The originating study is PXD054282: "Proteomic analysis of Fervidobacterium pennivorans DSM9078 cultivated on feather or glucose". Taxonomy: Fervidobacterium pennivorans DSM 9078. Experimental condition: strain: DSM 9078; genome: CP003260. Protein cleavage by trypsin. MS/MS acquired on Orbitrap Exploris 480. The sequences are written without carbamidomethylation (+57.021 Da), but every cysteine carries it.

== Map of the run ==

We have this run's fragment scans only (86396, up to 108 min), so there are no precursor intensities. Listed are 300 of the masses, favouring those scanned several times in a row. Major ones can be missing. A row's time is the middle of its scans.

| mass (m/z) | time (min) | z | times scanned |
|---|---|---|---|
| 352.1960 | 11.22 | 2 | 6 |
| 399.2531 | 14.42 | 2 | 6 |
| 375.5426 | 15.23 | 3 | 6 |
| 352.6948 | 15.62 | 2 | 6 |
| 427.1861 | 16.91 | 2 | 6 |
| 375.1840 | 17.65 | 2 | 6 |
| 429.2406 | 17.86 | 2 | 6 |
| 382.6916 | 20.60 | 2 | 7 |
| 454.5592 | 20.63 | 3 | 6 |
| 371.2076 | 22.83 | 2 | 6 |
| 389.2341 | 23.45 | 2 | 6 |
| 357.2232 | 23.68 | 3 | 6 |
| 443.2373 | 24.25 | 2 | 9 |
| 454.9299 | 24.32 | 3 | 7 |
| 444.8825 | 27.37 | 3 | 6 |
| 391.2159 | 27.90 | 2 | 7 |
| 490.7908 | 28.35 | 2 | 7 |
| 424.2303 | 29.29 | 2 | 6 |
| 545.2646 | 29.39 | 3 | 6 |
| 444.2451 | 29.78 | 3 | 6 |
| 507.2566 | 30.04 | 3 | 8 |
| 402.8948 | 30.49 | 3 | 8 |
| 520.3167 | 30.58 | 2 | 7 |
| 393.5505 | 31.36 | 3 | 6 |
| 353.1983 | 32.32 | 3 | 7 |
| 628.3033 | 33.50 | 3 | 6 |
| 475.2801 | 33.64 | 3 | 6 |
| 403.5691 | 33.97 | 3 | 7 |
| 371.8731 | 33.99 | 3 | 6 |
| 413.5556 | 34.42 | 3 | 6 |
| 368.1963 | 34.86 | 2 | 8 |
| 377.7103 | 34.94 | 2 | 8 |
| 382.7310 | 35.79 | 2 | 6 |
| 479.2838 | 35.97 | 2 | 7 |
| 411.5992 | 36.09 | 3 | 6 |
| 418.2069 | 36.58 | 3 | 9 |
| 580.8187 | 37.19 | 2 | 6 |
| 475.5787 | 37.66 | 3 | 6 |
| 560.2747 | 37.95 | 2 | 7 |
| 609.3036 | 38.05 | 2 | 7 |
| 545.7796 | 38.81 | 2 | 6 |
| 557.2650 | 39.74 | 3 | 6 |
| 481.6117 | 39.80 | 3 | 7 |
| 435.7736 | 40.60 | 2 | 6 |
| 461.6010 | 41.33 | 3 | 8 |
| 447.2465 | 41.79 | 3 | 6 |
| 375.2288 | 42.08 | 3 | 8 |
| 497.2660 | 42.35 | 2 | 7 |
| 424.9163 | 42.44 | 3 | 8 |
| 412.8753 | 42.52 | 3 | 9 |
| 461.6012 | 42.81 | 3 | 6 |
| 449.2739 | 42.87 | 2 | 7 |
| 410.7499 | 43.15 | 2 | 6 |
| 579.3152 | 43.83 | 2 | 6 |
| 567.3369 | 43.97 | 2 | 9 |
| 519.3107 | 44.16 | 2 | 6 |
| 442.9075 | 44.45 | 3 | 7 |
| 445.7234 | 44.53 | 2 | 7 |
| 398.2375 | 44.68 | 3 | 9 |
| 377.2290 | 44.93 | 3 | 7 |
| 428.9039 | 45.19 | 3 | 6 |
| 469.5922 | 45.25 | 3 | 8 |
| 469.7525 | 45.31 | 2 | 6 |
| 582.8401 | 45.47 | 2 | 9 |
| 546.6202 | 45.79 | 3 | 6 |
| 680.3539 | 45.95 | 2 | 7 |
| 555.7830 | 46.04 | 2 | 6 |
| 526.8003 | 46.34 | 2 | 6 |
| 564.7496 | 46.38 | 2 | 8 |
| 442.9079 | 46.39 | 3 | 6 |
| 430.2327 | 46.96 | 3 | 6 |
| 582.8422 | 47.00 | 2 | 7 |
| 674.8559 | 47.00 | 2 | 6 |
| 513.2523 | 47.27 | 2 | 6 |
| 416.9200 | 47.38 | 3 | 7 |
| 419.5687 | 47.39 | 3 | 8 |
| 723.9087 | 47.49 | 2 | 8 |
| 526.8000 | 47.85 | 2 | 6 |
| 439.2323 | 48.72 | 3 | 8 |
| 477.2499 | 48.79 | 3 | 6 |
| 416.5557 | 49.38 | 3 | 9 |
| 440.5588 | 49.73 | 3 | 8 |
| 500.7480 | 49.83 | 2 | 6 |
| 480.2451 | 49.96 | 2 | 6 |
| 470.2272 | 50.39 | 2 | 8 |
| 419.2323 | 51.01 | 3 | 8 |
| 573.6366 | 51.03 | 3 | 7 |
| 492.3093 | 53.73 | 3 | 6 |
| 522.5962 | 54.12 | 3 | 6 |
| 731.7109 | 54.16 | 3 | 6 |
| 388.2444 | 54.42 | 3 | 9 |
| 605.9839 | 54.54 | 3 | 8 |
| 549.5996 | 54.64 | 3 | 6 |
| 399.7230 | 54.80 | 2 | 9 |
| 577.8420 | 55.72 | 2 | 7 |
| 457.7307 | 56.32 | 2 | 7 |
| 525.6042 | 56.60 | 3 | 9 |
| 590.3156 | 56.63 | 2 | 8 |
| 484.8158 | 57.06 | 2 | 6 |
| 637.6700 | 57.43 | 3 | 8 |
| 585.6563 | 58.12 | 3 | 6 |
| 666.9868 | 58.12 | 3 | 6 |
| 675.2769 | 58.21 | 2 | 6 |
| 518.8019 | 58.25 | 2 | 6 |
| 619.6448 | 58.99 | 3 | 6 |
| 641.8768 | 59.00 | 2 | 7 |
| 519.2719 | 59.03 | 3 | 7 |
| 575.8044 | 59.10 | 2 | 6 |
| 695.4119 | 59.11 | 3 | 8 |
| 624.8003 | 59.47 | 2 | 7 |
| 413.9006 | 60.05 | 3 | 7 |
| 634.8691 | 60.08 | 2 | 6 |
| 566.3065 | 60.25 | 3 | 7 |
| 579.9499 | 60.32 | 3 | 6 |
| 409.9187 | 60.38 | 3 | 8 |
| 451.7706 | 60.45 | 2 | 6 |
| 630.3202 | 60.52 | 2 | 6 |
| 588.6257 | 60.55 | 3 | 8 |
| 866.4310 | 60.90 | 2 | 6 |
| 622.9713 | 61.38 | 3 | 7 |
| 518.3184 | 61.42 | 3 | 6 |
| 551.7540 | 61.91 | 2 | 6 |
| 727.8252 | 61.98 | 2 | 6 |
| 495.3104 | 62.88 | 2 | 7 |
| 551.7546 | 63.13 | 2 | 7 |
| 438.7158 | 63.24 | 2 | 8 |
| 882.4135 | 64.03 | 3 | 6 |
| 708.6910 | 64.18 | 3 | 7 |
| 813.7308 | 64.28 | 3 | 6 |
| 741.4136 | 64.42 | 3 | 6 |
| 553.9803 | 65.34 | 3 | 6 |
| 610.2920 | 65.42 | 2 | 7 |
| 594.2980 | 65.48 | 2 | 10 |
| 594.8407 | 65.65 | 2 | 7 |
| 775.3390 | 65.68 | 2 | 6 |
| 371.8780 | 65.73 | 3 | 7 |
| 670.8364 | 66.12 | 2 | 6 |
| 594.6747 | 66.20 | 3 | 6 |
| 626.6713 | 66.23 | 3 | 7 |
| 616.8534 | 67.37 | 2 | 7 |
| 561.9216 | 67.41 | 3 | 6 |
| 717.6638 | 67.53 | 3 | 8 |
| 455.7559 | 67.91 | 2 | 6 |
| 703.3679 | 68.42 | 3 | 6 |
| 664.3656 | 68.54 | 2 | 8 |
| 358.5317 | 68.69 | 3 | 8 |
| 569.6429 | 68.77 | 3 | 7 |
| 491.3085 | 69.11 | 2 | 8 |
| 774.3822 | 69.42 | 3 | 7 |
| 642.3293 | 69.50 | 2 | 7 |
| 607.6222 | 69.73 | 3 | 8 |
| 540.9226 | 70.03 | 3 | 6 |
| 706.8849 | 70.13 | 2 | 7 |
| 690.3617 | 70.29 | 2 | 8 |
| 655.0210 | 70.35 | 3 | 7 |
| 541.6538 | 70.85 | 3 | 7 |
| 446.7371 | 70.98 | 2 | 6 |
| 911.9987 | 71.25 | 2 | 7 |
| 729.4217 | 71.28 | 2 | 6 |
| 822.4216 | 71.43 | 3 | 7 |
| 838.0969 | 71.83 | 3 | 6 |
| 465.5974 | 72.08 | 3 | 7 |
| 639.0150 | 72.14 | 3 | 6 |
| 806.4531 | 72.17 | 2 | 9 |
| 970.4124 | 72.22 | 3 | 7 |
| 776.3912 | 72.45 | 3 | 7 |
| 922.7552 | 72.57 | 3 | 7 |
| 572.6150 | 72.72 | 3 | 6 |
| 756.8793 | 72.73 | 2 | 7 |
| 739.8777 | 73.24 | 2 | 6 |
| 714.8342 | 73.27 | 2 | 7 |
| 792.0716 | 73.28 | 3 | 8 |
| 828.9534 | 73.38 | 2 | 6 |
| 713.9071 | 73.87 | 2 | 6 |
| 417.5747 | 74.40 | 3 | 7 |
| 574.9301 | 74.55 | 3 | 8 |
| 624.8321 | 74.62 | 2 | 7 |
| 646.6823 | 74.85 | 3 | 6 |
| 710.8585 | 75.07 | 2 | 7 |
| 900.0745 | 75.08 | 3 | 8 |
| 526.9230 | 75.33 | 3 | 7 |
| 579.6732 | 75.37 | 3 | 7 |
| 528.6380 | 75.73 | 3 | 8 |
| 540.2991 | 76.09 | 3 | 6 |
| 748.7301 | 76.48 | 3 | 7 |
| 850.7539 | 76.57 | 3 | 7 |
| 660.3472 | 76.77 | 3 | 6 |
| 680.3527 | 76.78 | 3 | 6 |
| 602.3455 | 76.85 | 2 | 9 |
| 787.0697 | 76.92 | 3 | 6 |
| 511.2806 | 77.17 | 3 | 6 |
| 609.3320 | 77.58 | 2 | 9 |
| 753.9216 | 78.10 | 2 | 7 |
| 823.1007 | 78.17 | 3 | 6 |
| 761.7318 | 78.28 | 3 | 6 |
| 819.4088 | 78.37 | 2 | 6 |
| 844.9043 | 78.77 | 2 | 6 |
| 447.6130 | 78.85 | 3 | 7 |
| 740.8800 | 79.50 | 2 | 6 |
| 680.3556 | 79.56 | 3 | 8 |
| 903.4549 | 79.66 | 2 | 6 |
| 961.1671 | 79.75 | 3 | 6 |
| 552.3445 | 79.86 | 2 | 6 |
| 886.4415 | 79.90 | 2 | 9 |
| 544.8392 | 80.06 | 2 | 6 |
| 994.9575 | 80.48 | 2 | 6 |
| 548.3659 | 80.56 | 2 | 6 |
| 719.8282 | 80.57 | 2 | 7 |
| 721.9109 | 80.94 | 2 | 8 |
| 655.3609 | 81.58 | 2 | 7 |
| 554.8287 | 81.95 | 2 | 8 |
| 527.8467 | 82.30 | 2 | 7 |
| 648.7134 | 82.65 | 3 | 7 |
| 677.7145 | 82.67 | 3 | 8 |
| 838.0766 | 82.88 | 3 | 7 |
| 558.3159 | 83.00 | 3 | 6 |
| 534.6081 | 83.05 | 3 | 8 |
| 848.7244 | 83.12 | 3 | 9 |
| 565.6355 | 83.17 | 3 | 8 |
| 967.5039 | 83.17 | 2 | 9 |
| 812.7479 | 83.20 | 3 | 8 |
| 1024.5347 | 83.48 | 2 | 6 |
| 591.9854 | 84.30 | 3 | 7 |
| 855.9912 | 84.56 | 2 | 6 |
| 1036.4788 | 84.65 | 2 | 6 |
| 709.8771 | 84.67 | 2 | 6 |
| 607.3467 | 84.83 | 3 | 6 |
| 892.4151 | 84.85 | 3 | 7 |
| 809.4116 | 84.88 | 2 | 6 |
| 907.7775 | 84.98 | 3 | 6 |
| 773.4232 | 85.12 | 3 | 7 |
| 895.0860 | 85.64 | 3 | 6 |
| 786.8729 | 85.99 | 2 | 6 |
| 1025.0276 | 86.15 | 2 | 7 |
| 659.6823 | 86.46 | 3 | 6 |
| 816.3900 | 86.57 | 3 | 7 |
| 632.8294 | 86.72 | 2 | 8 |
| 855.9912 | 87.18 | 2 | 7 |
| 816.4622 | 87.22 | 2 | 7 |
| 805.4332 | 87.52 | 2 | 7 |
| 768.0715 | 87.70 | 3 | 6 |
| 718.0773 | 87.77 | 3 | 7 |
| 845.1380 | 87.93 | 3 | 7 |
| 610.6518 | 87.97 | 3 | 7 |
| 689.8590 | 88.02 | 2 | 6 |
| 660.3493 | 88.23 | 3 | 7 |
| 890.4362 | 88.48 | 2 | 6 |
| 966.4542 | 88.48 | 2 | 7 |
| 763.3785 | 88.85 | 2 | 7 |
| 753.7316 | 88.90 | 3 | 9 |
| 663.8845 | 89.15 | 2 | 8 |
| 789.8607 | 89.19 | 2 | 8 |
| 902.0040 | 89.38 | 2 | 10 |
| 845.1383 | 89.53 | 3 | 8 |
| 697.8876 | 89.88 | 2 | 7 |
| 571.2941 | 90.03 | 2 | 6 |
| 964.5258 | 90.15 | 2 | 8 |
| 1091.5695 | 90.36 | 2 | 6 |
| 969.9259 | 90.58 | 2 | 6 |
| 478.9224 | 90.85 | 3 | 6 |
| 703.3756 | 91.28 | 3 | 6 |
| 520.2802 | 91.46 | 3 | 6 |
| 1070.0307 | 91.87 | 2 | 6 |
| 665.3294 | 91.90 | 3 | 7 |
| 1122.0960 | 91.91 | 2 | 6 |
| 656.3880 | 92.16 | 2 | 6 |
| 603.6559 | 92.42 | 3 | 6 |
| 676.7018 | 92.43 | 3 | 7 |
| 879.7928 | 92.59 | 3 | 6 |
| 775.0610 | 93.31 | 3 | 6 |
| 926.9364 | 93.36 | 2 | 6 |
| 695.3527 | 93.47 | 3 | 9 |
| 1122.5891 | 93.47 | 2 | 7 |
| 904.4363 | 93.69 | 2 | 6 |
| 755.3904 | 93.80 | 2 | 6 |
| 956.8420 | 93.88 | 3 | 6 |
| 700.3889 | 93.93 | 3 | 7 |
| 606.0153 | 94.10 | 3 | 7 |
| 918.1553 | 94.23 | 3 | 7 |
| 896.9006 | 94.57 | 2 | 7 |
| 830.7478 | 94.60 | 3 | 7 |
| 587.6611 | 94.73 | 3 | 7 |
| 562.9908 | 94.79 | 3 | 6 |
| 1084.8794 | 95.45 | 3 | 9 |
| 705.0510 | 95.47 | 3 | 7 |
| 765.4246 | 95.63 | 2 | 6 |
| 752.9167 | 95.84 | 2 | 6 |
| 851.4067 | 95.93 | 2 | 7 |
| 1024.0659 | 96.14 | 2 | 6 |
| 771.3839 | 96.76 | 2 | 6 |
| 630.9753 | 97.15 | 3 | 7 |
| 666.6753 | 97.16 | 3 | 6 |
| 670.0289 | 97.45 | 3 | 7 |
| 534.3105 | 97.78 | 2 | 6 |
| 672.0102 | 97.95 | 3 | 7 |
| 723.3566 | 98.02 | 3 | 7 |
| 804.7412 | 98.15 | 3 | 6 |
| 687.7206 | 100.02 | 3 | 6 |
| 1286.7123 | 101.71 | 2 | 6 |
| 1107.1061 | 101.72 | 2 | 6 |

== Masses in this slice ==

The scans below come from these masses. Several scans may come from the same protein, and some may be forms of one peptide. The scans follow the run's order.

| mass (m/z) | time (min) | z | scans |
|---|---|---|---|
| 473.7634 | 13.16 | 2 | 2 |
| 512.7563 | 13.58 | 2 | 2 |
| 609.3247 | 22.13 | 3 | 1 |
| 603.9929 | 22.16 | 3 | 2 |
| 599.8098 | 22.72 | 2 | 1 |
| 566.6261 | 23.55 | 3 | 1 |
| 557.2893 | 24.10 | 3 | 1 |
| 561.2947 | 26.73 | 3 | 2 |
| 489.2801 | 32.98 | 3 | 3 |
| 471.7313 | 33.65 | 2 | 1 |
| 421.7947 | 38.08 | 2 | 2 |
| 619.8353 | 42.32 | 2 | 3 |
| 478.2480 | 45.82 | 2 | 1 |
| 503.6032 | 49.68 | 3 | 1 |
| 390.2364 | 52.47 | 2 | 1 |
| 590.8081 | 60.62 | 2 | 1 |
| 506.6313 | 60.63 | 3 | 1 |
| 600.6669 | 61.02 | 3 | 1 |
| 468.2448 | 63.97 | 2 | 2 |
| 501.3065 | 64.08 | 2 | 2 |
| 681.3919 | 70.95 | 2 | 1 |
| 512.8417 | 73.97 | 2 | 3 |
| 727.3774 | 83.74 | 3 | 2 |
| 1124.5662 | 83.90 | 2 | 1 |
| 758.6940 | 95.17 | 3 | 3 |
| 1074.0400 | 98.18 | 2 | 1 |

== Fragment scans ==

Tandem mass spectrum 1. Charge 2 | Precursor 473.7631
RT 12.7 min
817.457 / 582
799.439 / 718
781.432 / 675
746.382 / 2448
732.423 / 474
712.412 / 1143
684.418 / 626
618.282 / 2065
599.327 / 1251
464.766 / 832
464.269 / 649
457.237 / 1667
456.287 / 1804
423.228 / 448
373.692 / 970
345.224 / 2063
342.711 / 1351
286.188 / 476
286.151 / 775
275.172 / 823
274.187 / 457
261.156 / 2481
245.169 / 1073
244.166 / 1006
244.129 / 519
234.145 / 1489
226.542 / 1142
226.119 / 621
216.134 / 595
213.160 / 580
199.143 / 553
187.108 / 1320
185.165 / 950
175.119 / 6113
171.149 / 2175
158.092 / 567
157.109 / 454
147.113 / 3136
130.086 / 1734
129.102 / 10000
Explained peaks: none made
Peptide candidates: no confident match

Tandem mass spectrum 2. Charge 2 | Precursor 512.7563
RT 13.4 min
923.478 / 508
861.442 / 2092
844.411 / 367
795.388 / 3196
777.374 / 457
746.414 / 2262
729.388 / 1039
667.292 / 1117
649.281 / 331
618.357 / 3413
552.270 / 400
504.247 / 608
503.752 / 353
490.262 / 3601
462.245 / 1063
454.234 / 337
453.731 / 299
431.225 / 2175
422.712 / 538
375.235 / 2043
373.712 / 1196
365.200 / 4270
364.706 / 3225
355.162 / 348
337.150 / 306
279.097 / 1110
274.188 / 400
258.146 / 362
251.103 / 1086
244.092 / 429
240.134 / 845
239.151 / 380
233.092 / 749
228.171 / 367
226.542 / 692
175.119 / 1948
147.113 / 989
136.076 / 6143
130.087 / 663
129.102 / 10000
Explained peaks: 136.08 [immonium Y] | 365.20 [y6-17^2] | 490.26 [y4] | 618.36 [y5] | 364.71 [y6-18^2] | 746.41 [y6] | 431.23 [y7^2] | 861.44 [y7] | 375.24 [y3] | 175.12 [y1] | 373.71 [y6^2] | 279.10 [b2] | 251.10 [a2] | 729.39 [y6-17] | 504.25 [prec-17^2] | 422.71 [y7-17^2] | 244.09 [internal-DQ] | 274.19 [y2] | 844.41 [y7-17] | 503.75 [prec-18^2]
Peptide candidates:
1. YDQKDTVR (near certain)

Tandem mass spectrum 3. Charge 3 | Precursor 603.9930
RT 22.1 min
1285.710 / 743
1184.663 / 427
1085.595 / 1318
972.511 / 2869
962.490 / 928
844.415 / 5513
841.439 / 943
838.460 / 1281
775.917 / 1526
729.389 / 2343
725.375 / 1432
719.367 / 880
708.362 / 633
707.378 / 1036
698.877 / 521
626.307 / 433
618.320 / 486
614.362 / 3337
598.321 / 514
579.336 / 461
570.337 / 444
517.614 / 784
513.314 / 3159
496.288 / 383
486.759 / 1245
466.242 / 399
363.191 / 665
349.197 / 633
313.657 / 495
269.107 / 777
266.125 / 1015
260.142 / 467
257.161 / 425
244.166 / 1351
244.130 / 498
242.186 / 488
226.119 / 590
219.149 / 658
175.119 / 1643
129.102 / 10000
Explained peaks: 844.42 [y7] | 614.36 [y5] | 513.31 [y4] | 972.51 [y8] | 729.39 [y6] | 175.12 [y1] | 775.92 [y13^2] | 725.38 [b6] | 1085.60 [y9] | 838.46 [b7] | 486.76 [y8^2] | 266.13 [internal-HQ] | 841.44 [y14^2] | 517.61 [y13^3] | 269.11 [internal-MH] | 1285.71 [y11] | 363.19 [b6^2] | 226.12 [internal-PQ] | 698.88 [y12-17^2] | 598.32 [prec-17^3] | 244.13 [internal-KD] | 313.66 [b5^2] | 242.19 [internal-IK] | 260.14 [b2] | 626.31 [b5] | 1184.66 [y10] | 257.16 [y4^2] | 466.24 [internal-HQTV] | 496.29 [y4-17]
Peptide candidates:
1. KMHQTVIKDDTPQIR (near certain)

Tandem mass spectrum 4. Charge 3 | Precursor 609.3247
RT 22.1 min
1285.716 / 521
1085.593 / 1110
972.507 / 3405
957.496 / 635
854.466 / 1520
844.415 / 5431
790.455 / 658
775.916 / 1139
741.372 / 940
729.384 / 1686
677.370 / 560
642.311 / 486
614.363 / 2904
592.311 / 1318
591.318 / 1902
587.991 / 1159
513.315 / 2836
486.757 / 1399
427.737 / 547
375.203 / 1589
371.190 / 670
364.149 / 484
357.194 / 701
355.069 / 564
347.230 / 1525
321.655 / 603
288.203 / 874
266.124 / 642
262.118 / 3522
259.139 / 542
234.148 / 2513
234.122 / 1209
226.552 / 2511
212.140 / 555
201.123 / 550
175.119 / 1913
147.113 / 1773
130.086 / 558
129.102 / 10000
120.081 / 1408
Compared with scan 3, this peptide measures about 16.00 Da heavier. Shared peaks include scan 3's y5, y6, y7, y8, y8^2, y9, y11 and y13^2. Shifted by that mass, divided by the ion's charge: that scan's b5 to 642.31, b5^2 to 321.66, b6 to 741.37, b6^2 to 371.19, b7 to 854.47.
Explained peaks: 844.42 [y7] | 972.51 [y8] | 614.36 [y5] | 513.32 [y4] | 175.12 [y1] | 729.38 [y6] | 854.47 [b7] | 486.76 [y8^2] | 587.99 [prec-64^3] | 775.92 [y13^2] | 1085.59 [y9] | 741.37 [b6] | 288.20 [y2] | 371.19 [b6^2] | 790.46 [b7-64] | 266.12 [internal-HQ] | 321.66 [b5^2] | 677.37 [b6-64] | 212.14 [b2-64] | 201.12 [internal-TV] | 427.74 [b7^2] | 1285.72 [y11] | 642.31 [b5]
Peptide candidates:
1. KM[+15.9949]HQTVIKDDTPQIR (near certain)

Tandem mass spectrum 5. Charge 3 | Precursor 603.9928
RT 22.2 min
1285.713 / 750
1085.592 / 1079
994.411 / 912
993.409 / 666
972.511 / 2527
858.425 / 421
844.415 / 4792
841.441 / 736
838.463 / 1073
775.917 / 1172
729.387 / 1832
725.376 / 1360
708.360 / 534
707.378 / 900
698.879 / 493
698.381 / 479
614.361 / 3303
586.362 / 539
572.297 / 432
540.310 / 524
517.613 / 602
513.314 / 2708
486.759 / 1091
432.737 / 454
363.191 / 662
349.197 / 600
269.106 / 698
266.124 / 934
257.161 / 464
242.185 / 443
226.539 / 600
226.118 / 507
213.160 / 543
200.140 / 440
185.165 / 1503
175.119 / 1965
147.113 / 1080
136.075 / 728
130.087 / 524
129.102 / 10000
The same precursor as scan 3 and at about the same time. Shared peaks include that scan's y7, y8, y8^2, y9, y11, y13^2, y13^3 and y14^2.
Explained peaks: 844.42 [y7] | 614.36 [y5] | 513.31 [y4] | 972.51 [y8] | 175.12 [y1] | 729.39 [y6] | 185.17 [internal-VI-28] | 725.38 [b6] | 775.92 [y13^2] | 486.76 [y8^2] | 1085.59 [y9] | 838.46 [b7] | 266.12 [internal-HQ] | 1285.71 [y11] | 841.44 [y14^2] | 269.11 [internal-MH] | 363.19 [b6^2] | 517.61 [y13^3] | 213.16 [internal-VI] | 226.12 [internal-PQ] | 698.88 [y12-17^2] | 698.38 [y12-18^2] | 257.16 [y4^2] | 242.19 [internal-IK]
Peptide candidates:
1. KMHQTVIKDDTPQIR (near certain)

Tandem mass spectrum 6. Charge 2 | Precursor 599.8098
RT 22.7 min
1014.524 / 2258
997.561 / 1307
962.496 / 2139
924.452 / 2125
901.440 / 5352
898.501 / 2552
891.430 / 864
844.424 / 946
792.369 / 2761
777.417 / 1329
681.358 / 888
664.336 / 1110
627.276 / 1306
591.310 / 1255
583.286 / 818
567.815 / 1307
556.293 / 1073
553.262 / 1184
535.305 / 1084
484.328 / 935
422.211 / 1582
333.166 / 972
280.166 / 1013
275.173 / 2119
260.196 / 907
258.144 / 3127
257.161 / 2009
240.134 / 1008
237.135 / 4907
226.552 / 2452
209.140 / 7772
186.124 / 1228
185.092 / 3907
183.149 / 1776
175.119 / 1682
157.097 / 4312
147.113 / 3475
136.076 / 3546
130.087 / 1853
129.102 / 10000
Explained peaks: 129.10 [y1-18] | 901.44 [y7] | 157.10 [a2] | 185.09 [b2] | 136.08 [immonium Y] | 147.11 [y1] | 258.14 [y2-17] | 1014.52 [y8] | 924.45 [b8] | 275.17 [y2] | 257.16 [y2-18] | 130.09 [y1-17] | 553.26 [y4] | 664.34 [y5-17] | 556.29 [y9^2] | 280.17 [b3-18] | 844.42 [y6] | 681.36 [y5]
Peptide candidates:
1. SPIGYKYDQK (near certain)

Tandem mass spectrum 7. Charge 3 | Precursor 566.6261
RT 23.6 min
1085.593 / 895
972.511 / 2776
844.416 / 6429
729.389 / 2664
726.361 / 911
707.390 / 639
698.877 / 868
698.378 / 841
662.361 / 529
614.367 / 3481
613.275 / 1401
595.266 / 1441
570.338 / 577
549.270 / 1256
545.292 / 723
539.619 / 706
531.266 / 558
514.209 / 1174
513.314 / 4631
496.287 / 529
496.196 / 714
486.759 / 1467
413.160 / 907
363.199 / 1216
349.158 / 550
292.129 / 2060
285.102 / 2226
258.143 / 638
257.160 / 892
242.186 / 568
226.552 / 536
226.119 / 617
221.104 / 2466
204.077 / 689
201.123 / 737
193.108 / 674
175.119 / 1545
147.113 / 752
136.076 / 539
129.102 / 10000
Against scan 4, this peptide measures about 128.10 Da lighter. The peaks in common include that scan's y1, y4, y5, y6, y7, y8, y8^2 and y9. Moved by the same mass: scan 4's b5 to 514.21 (b4 here), b6 to 613.28 (b5 here), b7 to 726.36 (b6 here).
Explained peaks: 844.42 [y7] | 513.31 [y4] | 614.37 [y5] | 972.51 [y8] | 729.39 [y6] | 221.10 [b2-64] | 285.10 [b2] | 175.12 [y1] | 486.76 [y8^2] | 595.27 [b5-18] | 613.28 [b5] | 514.21 [b4] | 726.36 [b6] | 413.16 [b3] | 1085.59 [y9] | 257.16 [y4^2] | 698.88 [y12-17^2] | 698.38 [y12-18^2] | 201.12 [internal-TV] | 545.29 [prec-64^3] | 496.20 [b4-18] | 707.39 [y12^2] | 226.12 [internal-PQ] | 242.19 [internal-IK] | 496.29 [y4-17] | 662.36 [b6-64]
Peptide candidates:
1. M[+15.9949]HQTVIKDDTPQIR (near certain)

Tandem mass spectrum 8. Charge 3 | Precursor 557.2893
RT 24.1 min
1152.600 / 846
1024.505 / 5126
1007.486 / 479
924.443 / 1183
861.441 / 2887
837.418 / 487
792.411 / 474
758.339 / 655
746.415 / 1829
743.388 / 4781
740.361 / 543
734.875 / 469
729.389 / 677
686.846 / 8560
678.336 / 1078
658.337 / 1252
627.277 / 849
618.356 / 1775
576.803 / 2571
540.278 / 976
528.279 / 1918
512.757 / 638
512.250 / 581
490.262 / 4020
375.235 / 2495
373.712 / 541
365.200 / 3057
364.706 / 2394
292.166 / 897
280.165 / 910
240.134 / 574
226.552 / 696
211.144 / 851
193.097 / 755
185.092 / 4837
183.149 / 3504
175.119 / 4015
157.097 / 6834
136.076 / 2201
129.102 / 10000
Compared with scan 6, the neutral mass is about 471.24 Da heavier. Shared peaks include scan 6's b2 and b8. Shifted by that mass: scan 6's y1 to 618.36 (y5 here), y2 to 746.42 (y6 here), y4 to 1024.51 (y8 here), y5 to 1152.60 (y9 here).
Explained peaks: 686.85 [y11^2] | 157.10 [a2] | 1024.51 [y8] | 185.09 [b2] | 743.39 [y12^2] | 490.26 [y4] | 175.12 [y1] | 183.15 [internal-PI-28] | 365.20 [y6-17^2] | 861.44 [y7] | 576.80 [y9^2] | 375.24 [y3] | 364.71 [y6-18^2] | 136.08 [immonium Y] | 528.28 [y13^3] | 746.42 [y6] | 618.36 [y5] | 658.34 [y10^2] | 924.44 [b8] | 678.34 [y11-17^2] | 280.17 [b3-18] | 292.17 [internal-YK] | 211.14 [internal-PI] | 1152.60 [y9] | 729.39 [y6-17] | 512.76 [y8^2] | 512.25 [internal-GYKY] | 373.71 [y6^2] | 1007.49 [y8-17] | 734.88 [y12-17^2]
Peptide candidates:
1. SPIGYKYDQKDTVR (near certain)

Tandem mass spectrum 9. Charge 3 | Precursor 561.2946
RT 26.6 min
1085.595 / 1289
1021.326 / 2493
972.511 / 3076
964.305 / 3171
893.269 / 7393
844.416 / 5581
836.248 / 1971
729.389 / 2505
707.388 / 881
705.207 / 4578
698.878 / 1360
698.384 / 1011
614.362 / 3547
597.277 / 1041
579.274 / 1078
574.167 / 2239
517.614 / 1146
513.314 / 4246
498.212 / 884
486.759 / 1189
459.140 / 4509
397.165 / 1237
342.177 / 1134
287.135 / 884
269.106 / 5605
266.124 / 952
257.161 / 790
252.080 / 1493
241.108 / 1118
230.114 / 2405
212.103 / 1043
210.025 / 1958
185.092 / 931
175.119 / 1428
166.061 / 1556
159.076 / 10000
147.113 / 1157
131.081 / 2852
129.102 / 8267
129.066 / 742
Compared with scan 7, this peptide measures about 15.99 Da lighter. Shared peaks include that scan's y4^2, y5, y6, y7, y8, y8^2, y9 and y12^2. Moved by the same mass: that scan's b2 to 269.11, b3 to 397.17, b4 to 498.21, b5 to 597.28.
Explained peaks: 269.11 [b2] | 844.42 [y7] | 513.31 [y4] | 614.36 [y5] | 972.51 [y8] | 729.39 [y6] | 175.12 [y1] | 698.88 [y12-17^2] | 1085.60 [y9] | 397.17 [b3] | 486.76 [y8^2] | 517.61 [y13^3] | 579.27 [b5-18] | 597.28 [b5] | 698.38 [y12-18^2] | 498.21 [b4] | 707.39 [y12^2] | 257.16 [y4^2]
Peptide candidates:
1. MHQTVIKDDTPQIR (near certain)

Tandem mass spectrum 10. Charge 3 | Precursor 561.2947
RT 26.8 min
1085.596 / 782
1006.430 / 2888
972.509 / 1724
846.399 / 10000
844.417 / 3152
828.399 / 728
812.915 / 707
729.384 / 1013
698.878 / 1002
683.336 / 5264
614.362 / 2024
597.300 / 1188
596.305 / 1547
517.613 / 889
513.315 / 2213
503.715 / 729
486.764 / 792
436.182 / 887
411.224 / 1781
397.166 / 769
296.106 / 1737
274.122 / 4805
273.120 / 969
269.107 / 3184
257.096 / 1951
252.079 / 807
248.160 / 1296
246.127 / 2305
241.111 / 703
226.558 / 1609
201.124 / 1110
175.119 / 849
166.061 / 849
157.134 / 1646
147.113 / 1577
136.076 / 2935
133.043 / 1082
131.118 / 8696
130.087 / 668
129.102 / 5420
The same precursor as scan 9 and at about the same time. Recurring here: that scan's y4, y5, y6, y7, y8, y8^2, y9 and y13^3.
Explained peaks: 269.11 [b2] | 844.42 [y7] | 513.32 [y4] | 614.36 [y5] | 411.22 [b7-17^2] | 972.51 [y8] | 729.38 [y6] | 698.88 [y12-17^2] | 517.61 [y13^3] | 175.12 [y1] | 486.76 [y8^2] | 1085.60 [y9] | 397.17 [b3] | 241.11 [a2]
Peptide candidates:
1. MHQTVIKDDTPQIR (near certain)
Probably co-isolated: LCYSGQYTK (2+, m/z 560.26): 147.11 [y1] | 248.16 [y2] | 274.12 [b2] | 596.31 [y5] | 683.34 [y6] | 846.40 [y7] | 1006.43 [y8]

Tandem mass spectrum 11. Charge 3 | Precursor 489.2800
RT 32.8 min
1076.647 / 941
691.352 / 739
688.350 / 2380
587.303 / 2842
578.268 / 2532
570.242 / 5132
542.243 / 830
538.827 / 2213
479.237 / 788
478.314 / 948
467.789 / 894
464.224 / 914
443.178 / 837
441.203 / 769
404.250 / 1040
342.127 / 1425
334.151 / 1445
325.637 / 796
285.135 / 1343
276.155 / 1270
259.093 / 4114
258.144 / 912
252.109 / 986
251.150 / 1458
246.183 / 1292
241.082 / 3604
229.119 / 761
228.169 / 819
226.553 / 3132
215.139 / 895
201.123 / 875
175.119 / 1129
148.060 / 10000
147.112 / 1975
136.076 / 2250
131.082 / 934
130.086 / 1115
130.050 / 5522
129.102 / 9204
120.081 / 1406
Explained peaks: 148.06 [y1] | 130.05 [y1-18] | 259.09 [y2-18] | 538.83 [b9^2] | 478.31 [b4] | 1076.65 [b9] | 228.17 [b2]
Peptide candidates:
1. VKHLLKVEEIEE (very likely)

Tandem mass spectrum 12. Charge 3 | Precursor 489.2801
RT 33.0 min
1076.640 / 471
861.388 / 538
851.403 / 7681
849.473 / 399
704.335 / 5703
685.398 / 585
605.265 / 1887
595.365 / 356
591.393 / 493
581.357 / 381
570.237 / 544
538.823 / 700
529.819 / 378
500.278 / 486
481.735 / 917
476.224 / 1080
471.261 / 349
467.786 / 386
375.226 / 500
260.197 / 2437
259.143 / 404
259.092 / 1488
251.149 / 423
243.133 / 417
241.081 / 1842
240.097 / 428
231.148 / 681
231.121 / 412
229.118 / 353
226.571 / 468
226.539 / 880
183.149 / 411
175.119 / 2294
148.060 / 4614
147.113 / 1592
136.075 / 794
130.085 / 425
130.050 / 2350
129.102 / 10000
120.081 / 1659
The same precursor as scan 11 and at about the same time. Shared peaks include that scan's b9, b9^2 and y1.
Explained peaks: 148.06 [y1] | 130.05 [y1-18] | 259.09 [y2-18] | 538.82 [b9^2] | 231.15 [b4-17^2] | 591.39 [b5] | 1076.64 [b9] | 529.82 [b9-18^2] | 595.37 [b10^2]
Peptide candidates:
1. VKHLLKVEEIEE (very likely)

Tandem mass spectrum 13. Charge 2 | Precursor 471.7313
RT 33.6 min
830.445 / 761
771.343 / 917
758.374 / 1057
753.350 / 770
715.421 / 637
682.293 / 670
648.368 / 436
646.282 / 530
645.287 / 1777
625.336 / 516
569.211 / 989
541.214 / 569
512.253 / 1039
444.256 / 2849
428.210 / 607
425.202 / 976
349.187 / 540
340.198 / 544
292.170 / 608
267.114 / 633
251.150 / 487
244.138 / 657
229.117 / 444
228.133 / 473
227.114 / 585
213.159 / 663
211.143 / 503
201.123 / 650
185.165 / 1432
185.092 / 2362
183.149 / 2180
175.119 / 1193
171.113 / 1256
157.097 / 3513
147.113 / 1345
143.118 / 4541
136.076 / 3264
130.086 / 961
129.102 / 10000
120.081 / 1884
Against scan 6, this peptide measures about 256.16 Da lighter. Recurring here: that scan's b2. Shifted by that mass: scan 6's y5 to 425.20 (y3 here), y7 to 645.29 (y5 here), y8 to 758.37 (y6 here).
Explained peaks: 157.10 [a2] | 136.08 [immonium Y] | 185.09 [b2] | 645.29 [y5] | 758.37 [y6] | 512.25 [internal-GYKY] | 425.20 [y3] | 349.19 [internal-GYK]
Peptide candidates:
1. SPIGYKYD (likely)

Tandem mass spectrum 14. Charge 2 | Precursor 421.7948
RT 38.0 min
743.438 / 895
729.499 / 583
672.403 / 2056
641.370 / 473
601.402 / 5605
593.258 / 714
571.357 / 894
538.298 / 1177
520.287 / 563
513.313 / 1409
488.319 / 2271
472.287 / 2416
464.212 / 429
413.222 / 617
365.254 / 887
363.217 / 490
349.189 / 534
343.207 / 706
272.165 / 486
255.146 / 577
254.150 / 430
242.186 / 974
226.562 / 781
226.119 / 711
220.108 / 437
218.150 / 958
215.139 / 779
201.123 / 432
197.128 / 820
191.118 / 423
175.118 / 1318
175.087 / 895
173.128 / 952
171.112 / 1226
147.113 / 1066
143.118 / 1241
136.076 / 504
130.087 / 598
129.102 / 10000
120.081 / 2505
Explained peaks: 601.40 [y5] | 488.32 [y4] | 175.12 [y1] | 242.19 [b2] | 365.25 [y6^2] | 729.50 [y6]
Peptide candidates:
1. LKITLVR (very likely)
Probably co-isolated: VATVSLPR (2+, m/z 421.76): 171.11 [b2] | 472.29 [y4] | 571.36 [y5] | 672.40 [y6] | 743.44 [y7]

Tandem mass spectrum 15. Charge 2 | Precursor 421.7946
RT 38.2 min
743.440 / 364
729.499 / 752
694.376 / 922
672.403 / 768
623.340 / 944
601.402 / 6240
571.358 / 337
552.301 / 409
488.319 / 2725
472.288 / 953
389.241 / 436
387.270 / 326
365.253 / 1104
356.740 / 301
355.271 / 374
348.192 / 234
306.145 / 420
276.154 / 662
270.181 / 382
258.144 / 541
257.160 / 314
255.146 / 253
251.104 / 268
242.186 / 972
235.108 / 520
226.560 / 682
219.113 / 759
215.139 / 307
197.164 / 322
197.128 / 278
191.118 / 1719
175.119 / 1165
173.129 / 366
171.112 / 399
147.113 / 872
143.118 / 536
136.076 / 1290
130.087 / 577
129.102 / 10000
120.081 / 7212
The same precursor as scan 14 and at about the same time. Recurring here: that scan's b2, y1, y4, y5, y6 and y6^2.
Explained peaks: 601.40 [y5] | 488.32 [y4] | 175.12 [y1] | 365.25 [y6^2] | 242.19 [b2] | 729.50 [y6] | 355.27 [b3] | 387.27 [y3] | 257.16 [y2-17] | 356.74 [y6-17^2]
Peptide candidates:
1. LKITLVR (near certain)
Probably co-isolated: FAAYLEK (2+, m/z 421.23): 147.11 [y1] | 219.11 [b2] | 276.15 [y2] | 389.24 [y3] | 552.30 [y4] | 623.34 [y5] | 694.38 [y6]

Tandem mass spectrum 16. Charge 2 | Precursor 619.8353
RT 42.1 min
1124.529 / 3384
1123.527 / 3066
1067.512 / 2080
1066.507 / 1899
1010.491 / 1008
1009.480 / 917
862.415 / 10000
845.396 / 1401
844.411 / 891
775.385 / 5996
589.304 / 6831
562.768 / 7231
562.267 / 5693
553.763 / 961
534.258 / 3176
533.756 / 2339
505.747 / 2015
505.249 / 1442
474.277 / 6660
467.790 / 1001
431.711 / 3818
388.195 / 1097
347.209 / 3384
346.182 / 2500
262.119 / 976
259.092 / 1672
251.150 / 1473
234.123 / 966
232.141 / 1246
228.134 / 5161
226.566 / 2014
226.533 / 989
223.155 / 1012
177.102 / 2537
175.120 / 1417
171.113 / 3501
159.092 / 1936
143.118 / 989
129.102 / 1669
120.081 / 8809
Explained peaks: 259.09 [y2-18] | 251.15 [b2] | 223.16 [a2]
Peptide candidates:
1. HLLKVEEIEE (toss-up)

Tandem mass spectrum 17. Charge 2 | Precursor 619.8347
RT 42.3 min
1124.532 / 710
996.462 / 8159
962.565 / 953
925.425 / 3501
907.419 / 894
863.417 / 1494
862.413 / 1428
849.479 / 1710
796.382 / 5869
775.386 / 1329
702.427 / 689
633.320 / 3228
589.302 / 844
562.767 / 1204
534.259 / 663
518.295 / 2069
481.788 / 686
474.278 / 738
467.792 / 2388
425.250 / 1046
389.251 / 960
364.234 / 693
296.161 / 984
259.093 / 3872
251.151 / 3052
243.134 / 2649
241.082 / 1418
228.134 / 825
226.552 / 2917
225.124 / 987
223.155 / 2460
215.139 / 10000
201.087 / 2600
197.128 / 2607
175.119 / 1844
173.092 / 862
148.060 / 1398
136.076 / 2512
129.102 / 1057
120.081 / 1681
Relative to scan 11, the neutral mass is about 227.16 Da lighter. Shared peaks include scan 11's y1. Shifted by that mass, divided by the ion's charge: that scan's b4 to 251.15 (b2 here), b9 to 849.48 (b7 here), b9^2 to 425.25 (b7^2 here).
Explained peaks: 259.09 [y2-18] | 251.15 [b2] | 223.16 [a2] | 849.48 [b7] | 148.06 [y1] | 425.25 [b7^2] | 962.57 [b8] | 364.23 [b3] | 702.43 [b6-18] | 481.79 [b8^2]
Peptide candidates:
1. HLLKVEEIEE (near certain)
Probably co-isolated: EIAEYDETIR (2+, m/z 619.80): 175.12 [y1] | 243.13 [b2] | 389.25 [y3] | 518.30 [y4] | 633.32 [y5] | 796.38 [y6] | 925.43 [y7] | 996.46 [y8]

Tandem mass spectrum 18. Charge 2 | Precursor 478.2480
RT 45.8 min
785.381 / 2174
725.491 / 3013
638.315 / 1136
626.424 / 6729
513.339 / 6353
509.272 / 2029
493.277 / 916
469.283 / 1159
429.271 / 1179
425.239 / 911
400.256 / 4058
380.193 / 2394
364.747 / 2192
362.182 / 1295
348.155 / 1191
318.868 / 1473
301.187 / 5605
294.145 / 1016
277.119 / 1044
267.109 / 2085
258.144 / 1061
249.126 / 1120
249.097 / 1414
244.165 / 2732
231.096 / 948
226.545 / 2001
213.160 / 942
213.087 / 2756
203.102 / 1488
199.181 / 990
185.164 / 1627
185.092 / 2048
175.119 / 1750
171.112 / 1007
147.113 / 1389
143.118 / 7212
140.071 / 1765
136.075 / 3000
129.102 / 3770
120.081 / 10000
Explained peaks: 120.08 [immonium F] | 143.12 [a2] | 129.10 [y1-18] | 136.08 [immonium Y] | 785.38 [y6] | 509.27 [y4] | 147.11 [y1] | 348.16 [internal-FEA] | 638.32 [y5] | 258.14 [y2-17] | 171.11 [b2]
Peptide candidates:
1. GIFEAYQK (near certain)
Probably co-isolated: ETVIIVGPK (2+, m/z 478.29): 231.10 [b2] | 244.17 [y2] | 301.19 [y3] | 400.26 [y4] | 513.34 [y5] | 626.42 [y6] | 725.49 [y7]

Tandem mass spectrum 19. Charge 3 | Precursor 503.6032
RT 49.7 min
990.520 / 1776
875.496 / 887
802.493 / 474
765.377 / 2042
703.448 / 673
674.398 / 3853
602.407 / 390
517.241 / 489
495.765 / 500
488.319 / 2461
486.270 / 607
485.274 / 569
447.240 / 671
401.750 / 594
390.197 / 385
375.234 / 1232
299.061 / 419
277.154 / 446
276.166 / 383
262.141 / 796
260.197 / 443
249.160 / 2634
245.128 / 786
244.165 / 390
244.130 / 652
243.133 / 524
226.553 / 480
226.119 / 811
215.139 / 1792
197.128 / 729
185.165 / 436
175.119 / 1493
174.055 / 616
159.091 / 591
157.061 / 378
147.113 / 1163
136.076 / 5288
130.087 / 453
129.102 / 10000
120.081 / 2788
Explained peaks: 136.08 [immonium Y] | 249.16 [a2] | 990.52 [y9] | 175.12 [y1] | 875.50 [y8] | 703.45 [y6] | 495.77 [y9^2] | 277.15 [b2] | 602.41 [y5]
Peptide candidates:
1. YIEIDGDTVTVKR (near certain)

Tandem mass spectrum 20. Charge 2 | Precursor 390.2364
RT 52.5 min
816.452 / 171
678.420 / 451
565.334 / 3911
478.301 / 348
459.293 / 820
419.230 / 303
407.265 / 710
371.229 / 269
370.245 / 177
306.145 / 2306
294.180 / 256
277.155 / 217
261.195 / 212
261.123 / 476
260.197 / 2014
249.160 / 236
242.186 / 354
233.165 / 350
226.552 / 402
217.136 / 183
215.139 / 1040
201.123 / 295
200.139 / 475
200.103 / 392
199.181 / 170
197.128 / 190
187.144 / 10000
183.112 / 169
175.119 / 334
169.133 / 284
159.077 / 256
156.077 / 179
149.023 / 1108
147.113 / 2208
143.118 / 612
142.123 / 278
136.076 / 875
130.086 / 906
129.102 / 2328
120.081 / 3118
Explained peaks: 187.14 [a2] | 565.33 [y5] | 120.08 [immonium F] | 129.10 [y1-18] | 306.15 [internal-SAF] | 147.11 [y1] | 260.20 [y2] | 215.14 [b2] | 130.09 [y1-17] | 407.27 [y3] | 678.42 [y6] | 242.19 [y2-18] | 478.30 [y4] | 419.23 [internal-LSAF] | 201.12 [internal-LS] | 159.08 [internal-SA] | 197.13 [b2-18] | 183.11 [internal-LS-18]
Peptide candidates:
1. TLSAFLK (near certain)

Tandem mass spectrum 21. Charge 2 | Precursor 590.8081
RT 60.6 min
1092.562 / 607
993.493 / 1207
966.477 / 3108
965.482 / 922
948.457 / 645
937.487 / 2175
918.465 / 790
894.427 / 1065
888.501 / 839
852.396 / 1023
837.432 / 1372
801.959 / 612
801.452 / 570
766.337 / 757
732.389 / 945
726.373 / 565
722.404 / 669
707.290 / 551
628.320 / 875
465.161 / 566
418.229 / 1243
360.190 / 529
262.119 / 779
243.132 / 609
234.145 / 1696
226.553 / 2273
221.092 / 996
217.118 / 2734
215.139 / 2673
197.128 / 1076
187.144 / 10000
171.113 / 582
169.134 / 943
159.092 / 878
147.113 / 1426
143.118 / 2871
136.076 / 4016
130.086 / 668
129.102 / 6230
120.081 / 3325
Explained peaks: 187.14 [a2] | 129.10 [y1-18] | 136.08 [immonium Y] | 966.48 [y8] | 215.14 [b2] | 147.11 [y1] | 837.43 [y7] | 197.13 [b2-18] | 722.40 [y6] | 130.09 [y1-17] | 948.46 [y8-18] | 465.16 [internal-EDGY]
Peptide candidates:
1. TLEDGYELIK (very likely)

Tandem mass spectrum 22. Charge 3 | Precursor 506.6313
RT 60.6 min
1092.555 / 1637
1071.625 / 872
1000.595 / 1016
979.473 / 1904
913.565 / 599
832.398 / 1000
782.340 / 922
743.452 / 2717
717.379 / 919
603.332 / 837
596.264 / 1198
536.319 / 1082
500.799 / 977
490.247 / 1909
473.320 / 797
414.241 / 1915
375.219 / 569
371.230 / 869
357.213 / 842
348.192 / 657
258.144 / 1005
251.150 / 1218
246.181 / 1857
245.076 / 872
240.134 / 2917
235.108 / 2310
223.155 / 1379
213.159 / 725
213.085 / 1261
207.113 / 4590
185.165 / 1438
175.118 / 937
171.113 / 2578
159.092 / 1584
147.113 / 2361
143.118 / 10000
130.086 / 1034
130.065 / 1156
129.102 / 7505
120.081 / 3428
Explained peaks: 207.11 [a2] | 120.08 [immonium F] | 240.13 [internal-VAS-18] | 743.45 [y7] | 235.11 [b2] | 536.32 [y11^2] | 1000.60 [y10] | 258.14 [internal-VAS] | 500.80 [y10^2] | 175.12 [y1] | 1071.63 [y11] | 371.23 [internal-IVAS] | 473.32 [y4] | 348.19 [b3] | 913.57 [y9]
Peptide candidates:
1. SFIVASGIGNVVAKR (near certain)
Probably co-isolated: AVEKLFDNLDEVK (3+, m/z 507.27): 147.11 [y1] | 171.11 [b2] | 246.18 [y2] | 603.33 [y5] | 717.38 [y6] | 979.47 [y8] | 1092.56 [y9]

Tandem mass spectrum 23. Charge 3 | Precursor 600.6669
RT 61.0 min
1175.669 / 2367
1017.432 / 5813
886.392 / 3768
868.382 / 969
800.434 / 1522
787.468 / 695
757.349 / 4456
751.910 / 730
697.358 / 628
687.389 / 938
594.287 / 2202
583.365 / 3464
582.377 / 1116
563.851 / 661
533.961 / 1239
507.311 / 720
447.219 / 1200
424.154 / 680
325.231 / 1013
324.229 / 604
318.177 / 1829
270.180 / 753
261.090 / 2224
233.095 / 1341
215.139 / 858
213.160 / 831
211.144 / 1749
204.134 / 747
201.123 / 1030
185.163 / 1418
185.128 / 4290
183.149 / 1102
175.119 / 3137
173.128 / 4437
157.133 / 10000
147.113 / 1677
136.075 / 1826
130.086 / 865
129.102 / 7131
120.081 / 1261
Explained peaks: 129.10 [y1-18] | 173.13 [a2] | 147.11 [y1] | 800.43 [y16^2] | 533.96 [y16^3] | 201.12 [b2] | 687.39 [y14^2] | 130.09 [y1-17] | 270.18 [a3] | 751.91 [y15^2] | 787.47 [y9]
Peptide candidates:
1. SLPESLRETGLGGIAATK (very likely)
Probably co-isolated: AIMEYFENGK (2+, m/z 601.28): 185.13 [b2] | 204.13 [y2] | 318.18 [y3] | 447.22 [y4] | 594.29 [y5] | 757.35 [y6] | 886.39 [y7] | 1017.43 [y8]

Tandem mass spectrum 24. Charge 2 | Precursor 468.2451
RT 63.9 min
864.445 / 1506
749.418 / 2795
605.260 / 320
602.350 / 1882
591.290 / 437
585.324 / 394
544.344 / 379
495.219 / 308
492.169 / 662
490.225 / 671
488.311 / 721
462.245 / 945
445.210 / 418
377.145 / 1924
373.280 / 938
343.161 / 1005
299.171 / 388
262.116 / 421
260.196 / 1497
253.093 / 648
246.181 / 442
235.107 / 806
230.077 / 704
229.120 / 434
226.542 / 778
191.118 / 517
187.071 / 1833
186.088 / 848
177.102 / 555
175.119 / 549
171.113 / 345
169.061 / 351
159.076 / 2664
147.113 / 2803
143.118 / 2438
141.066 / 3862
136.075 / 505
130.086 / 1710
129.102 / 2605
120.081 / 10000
Explained peaks: 120.08 [immonium F] | 147.11 [y1] | 749.42 [y6] | 159.08 [a2] | 129.10 [y1-18] | 377.15 [internal-DFN] | 602.35 [y5] | 187.07 [b2] | 130.09 [y1-17] | 864.45 [y7] | 260.20 [y2] | 343.16 [internal-NDL] | 373.28 [y3] | 488.31 [y4] | 230.08 [internal-ND] | 490.23 [internal-FNDL] | 492.17 [internal-DFND] | 229.12 [internal-DL] | 262.12 [internal-FN] | 585.32 [y5-17] | 169.06 [b2-18]
Peptide candidates:
1. ADFNDLLK (near certain)

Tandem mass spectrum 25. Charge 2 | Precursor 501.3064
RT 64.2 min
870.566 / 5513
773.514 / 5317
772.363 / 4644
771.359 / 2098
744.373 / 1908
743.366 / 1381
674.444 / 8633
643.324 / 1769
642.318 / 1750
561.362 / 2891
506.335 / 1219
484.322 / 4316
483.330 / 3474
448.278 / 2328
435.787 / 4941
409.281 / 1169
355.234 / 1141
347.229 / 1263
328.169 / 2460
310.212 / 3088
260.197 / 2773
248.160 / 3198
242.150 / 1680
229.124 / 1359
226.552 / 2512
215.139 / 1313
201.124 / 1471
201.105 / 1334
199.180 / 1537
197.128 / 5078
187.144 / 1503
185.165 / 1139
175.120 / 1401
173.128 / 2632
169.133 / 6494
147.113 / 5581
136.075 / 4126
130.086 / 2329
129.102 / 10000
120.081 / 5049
Explained peaks: 129.10 [y1-18] | 674.44 [y6] | 147.11 [y1] | 870.57 [y8] | 773.51 [y7] | 435.79 [y8^2] | 248.16 [y2] | 310.21 [internal-PVL] | 561.36 [y5] | 328.17 [b3] | 130.09 [y1-17] | 448.28 [y4] | 201.11 [a2] | 347.23 [y3]
Peptide candidates:
1. MPVLLTVTK (near certain)

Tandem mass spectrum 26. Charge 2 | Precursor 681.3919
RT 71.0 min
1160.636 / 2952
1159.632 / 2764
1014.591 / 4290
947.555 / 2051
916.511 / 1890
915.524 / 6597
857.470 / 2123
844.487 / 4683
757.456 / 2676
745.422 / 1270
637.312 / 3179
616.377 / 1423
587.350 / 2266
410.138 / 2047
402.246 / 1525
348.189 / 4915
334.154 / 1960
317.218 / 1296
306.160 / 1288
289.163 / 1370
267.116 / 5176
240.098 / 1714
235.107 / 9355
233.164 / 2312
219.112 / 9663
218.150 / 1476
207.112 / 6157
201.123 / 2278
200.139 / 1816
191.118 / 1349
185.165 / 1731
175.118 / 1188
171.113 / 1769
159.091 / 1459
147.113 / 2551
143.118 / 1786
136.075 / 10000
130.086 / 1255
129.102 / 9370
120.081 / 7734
Against scan 22, the neutral mass is about 156.10 Da lighter. The peaks in common include scan 22's b2 and b3. Moved by the same mass: scan 22's y4 to 317.22 (y3 here), y7 to 587.35 (y6 here), y9 to 757.46 (y8 here), y10 to 844.49 (y9 here), y11 to 915.52 (y10 here).
Explained peaks: 129.10 [y1-18] | 235.11 [b2] | 120.08 [immonium F] | 915.52 [y10] | 207.11 [a2] | 348.19 [b3] | 844.49 [y9] | 1014.59 [y11] | 757.46 [y8] | 147.11 [y1] | 201.12 [y2-17] | 587.35 [y6] | 200.14 [y2-18] | 143.12 [internal-VA-28] | 171.11 [internal-VA] | 218.15 [y2] | 317.22 [y3] | 130.09 [y1-17]
Peptide candidates:
1. SFIVASGIGNVVAK (near certain)

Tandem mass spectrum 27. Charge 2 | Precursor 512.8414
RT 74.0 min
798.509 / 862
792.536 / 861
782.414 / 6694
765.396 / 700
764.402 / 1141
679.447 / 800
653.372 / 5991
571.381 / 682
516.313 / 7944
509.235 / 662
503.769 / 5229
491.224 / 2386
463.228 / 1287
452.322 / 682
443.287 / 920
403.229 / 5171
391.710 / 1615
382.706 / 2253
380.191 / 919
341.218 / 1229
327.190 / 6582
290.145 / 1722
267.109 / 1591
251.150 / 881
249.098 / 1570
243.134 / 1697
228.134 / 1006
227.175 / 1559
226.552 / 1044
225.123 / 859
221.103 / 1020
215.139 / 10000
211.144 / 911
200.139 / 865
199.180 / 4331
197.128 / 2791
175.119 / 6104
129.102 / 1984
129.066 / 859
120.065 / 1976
Explained peaks: none made
Peptide candidates: unassigned

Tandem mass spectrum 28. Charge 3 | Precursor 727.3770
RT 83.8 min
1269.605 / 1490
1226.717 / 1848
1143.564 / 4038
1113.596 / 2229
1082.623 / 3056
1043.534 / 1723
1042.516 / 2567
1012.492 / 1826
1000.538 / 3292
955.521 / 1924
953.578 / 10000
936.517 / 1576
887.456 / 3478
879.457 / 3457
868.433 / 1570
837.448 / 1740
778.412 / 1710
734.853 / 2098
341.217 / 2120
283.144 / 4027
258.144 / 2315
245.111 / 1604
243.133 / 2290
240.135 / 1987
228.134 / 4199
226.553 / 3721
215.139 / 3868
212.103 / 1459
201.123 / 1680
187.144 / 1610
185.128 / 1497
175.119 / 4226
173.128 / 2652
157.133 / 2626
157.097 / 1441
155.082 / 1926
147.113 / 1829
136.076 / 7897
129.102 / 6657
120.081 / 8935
Explained peaks: 175.12 [y1] | 778.41 [b8-18]
Peptide candidates:
1. DGVPSIINPEDKNALEEALR (toss-up)
Probably co-isolated: VQLLIEAAVENVR (2+, m/z 727.42): 228.13 [b2] | 341.22 [b3] | 887.46 [y8] | 1000.54 [y9] | 1226.72 [y11]

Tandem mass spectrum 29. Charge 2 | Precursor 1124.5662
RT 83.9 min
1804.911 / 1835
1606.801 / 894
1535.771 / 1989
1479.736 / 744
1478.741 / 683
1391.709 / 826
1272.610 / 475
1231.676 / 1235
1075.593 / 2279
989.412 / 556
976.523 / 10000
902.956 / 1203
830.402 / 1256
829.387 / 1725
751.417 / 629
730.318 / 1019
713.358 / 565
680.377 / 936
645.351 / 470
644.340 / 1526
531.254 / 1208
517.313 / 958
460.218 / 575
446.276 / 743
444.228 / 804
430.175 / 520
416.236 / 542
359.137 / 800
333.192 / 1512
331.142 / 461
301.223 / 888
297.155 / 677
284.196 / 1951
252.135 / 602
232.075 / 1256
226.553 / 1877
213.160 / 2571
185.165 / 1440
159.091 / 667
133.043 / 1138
Explained peaks: 976.52 [y9] | 213.16 [b2] | 1075.59 [y10] | 1535.77 [y15] | 284.20 [b3] | 1804.91 [y18] | 333.19 [y2] | 185.17 [a2] | 232.08 [internal-AC] | 1231.68 [y12] | 531.25 [internal-PGAAYA] | 902.96 [y18^2] | 133.04 [immonium C(cam)] | 517.31 [y4] | 680.38 [y5] | 1606.80 [y16] | 1391.71 [y13] | 444.23 [b4] | 359.14 [internal-CPT] | 1479.74 [y14 13C] | 446.28 [y3] | 1478.74 [y14] | 297.16 [internal-PGAA] | 159.09 [immonium W] | 751.42 [y6] | 460.22 [internal-PGAAY] | 713.36 [b7] | 430.18 [internal-ACPT] | 1272.61 [b13] | 331.14 [internal-VAC]
Peptide candidates:
1. IVACPTAGSCGVVPGAAYALWK (near certain)

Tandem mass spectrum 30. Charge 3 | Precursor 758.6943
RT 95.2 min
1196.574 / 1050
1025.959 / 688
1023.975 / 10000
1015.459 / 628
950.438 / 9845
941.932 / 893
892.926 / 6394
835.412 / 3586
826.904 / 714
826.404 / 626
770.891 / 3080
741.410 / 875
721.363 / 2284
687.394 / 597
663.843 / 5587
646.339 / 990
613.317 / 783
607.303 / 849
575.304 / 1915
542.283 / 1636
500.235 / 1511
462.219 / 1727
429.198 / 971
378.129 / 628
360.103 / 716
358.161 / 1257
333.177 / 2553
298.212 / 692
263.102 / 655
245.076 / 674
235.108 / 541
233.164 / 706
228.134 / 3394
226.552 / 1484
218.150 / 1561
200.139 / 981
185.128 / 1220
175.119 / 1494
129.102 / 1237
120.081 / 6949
Explained peaks: none made
Peptide candidates: unknown

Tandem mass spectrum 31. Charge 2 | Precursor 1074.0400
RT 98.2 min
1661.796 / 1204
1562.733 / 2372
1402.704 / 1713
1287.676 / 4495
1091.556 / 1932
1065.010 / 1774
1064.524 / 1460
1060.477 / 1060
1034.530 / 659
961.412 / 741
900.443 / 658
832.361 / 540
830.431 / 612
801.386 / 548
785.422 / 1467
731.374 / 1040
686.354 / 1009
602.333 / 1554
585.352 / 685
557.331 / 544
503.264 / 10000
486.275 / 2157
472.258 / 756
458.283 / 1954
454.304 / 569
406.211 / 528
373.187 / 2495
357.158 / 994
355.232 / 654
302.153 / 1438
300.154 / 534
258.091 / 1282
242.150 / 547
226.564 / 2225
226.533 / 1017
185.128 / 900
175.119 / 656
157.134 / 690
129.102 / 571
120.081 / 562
Explained peaks: 503.26 [y4] | 1287.68 [y12] | 373.19 [b4] | 1562.73 [y14] | 486.28 [b5] | 1091.56 [y10] | 1402.70 [y13] | 602.33 [y5] | 302.15 [internal-LMG] | 258.09 [internal-PC] | 1661.80 [y15] | 731.37 [y6] | 357.16 [internal-VPC] | 185.13 [b2] | 157.13 [a2] | 1034.53 [y9] | 129.10 [y1-18] | 120.08 [immonium F] | 406.21 [y3]
Peptide candidates:
1. ALMGLVCDPVGGFVEVPCVK (near certain)

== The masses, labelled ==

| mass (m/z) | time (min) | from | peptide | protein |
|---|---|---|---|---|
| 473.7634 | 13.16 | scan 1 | not assigned | - |
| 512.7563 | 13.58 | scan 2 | YDQKDTVR | rpmD |
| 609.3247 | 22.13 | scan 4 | KM[+15.9949]HQTVIKDDTPQIR | rpmD |
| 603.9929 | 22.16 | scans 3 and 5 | KMHQTVIKDDTPQIR | rpmD |
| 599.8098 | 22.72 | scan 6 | SPIGYKYDQK | rpmD |
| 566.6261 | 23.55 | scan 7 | M[+15.9949]HQTVIKDDTPQIR | rpmD |
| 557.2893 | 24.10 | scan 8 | SPIGYKYDQKDTVR | rpmD |
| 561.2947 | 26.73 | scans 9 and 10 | MHQTVIKDDTPQIR | rpmD |
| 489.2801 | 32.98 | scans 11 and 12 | VKHLLKVEEIEE | rpmD |
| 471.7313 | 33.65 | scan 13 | SPIGYKYD (uncertain) | rpmD, if the peptide is right |
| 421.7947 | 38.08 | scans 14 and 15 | LKITLVR | rpmD |
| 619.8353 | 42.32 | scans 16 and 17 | HLLKVEEIEE | rpmD |
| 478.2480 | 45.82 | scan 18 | GIFEAYQK | Electron transfer flavoprotein, beta subunit (H9UBD9) |
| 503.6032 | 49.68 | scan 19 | YIEIDGDTVTVKR | Electron transfer flavoprotein, beta subunit (H9UBD9) |
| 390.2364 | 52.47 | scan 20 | TLSAFLK | Electron transfer flavoprotein, beta subunit (H9UBD9) |
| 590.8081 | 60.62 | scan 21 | TLEDGYELIK | Electron transfer flavoprotein, beta subunit (H9UBD9) |
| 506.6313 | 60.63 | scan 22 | SFIVASGIGNVVAKR | L-serine dehydratase (H9UEG1) |
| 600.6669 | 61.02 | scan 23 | SLPESLRETGLGGIAATK | L-serine dehydratase (H9UEG1) |
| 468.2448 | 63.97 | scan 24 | ADFNDLLK | L-serine dehydratase (H9UEG1) |
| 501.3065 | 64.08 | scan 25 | MPVLLTVTK | Electron transfer flavoprotein, beta subunit (H9UBD9) |
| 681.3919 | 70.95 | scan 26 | SFIVASGIGNVVAK | L-serine dehydratase (H9UEG1) |
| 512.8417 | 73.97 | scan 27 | not assigned | - |
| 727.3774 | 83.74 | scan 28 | DGVPSIINPEDKNALEEALR (uncertain) | Electron transfer flavoprotein, beta subunit (H9UBD9), if the peptide is right |
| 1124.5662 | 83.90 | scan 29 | IVACPTAGSCGVVPGAAYALWK | L-serine dehydratase (H9UEG1) |
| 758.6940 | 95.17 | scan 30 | not assigned | - |
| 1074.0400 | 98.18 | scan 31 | ALMGLVCDPVGGFVEVPCVK | L-serine dehydratase (H9UEG1) |

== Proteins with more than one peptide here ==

- Scans 2, 3, 4, 5, 6, 7, 8, 9, 10, 11, 12, 14, 15 and 17: 8 peptides of Large ribosomal subunit protein uL30 (rpmD, H9UD79). These scans cover residues 4-24, 30-44 and 50-61 of its 61 residues. Scans 13 and 16 may belong here too.
- Scans 18, 19, 20, 21 and 25: 5 peptides of Electron transfer flavoprotein, beta subunit (Ferpe_0709, H9UBD9). These scans cover residues 100-106, 145-167, 170-178 and 190-197 of its 258 residues. Scan 28 may belong here too.
- Scans 22, 23, 24, 26, 29 and 31: 6 peptides of L-serine dehydratase (Ferpe_1854, H9UEG1). These scans cover residues 105-126, 130-152, 198-217 and 256-273 of its 290 residues.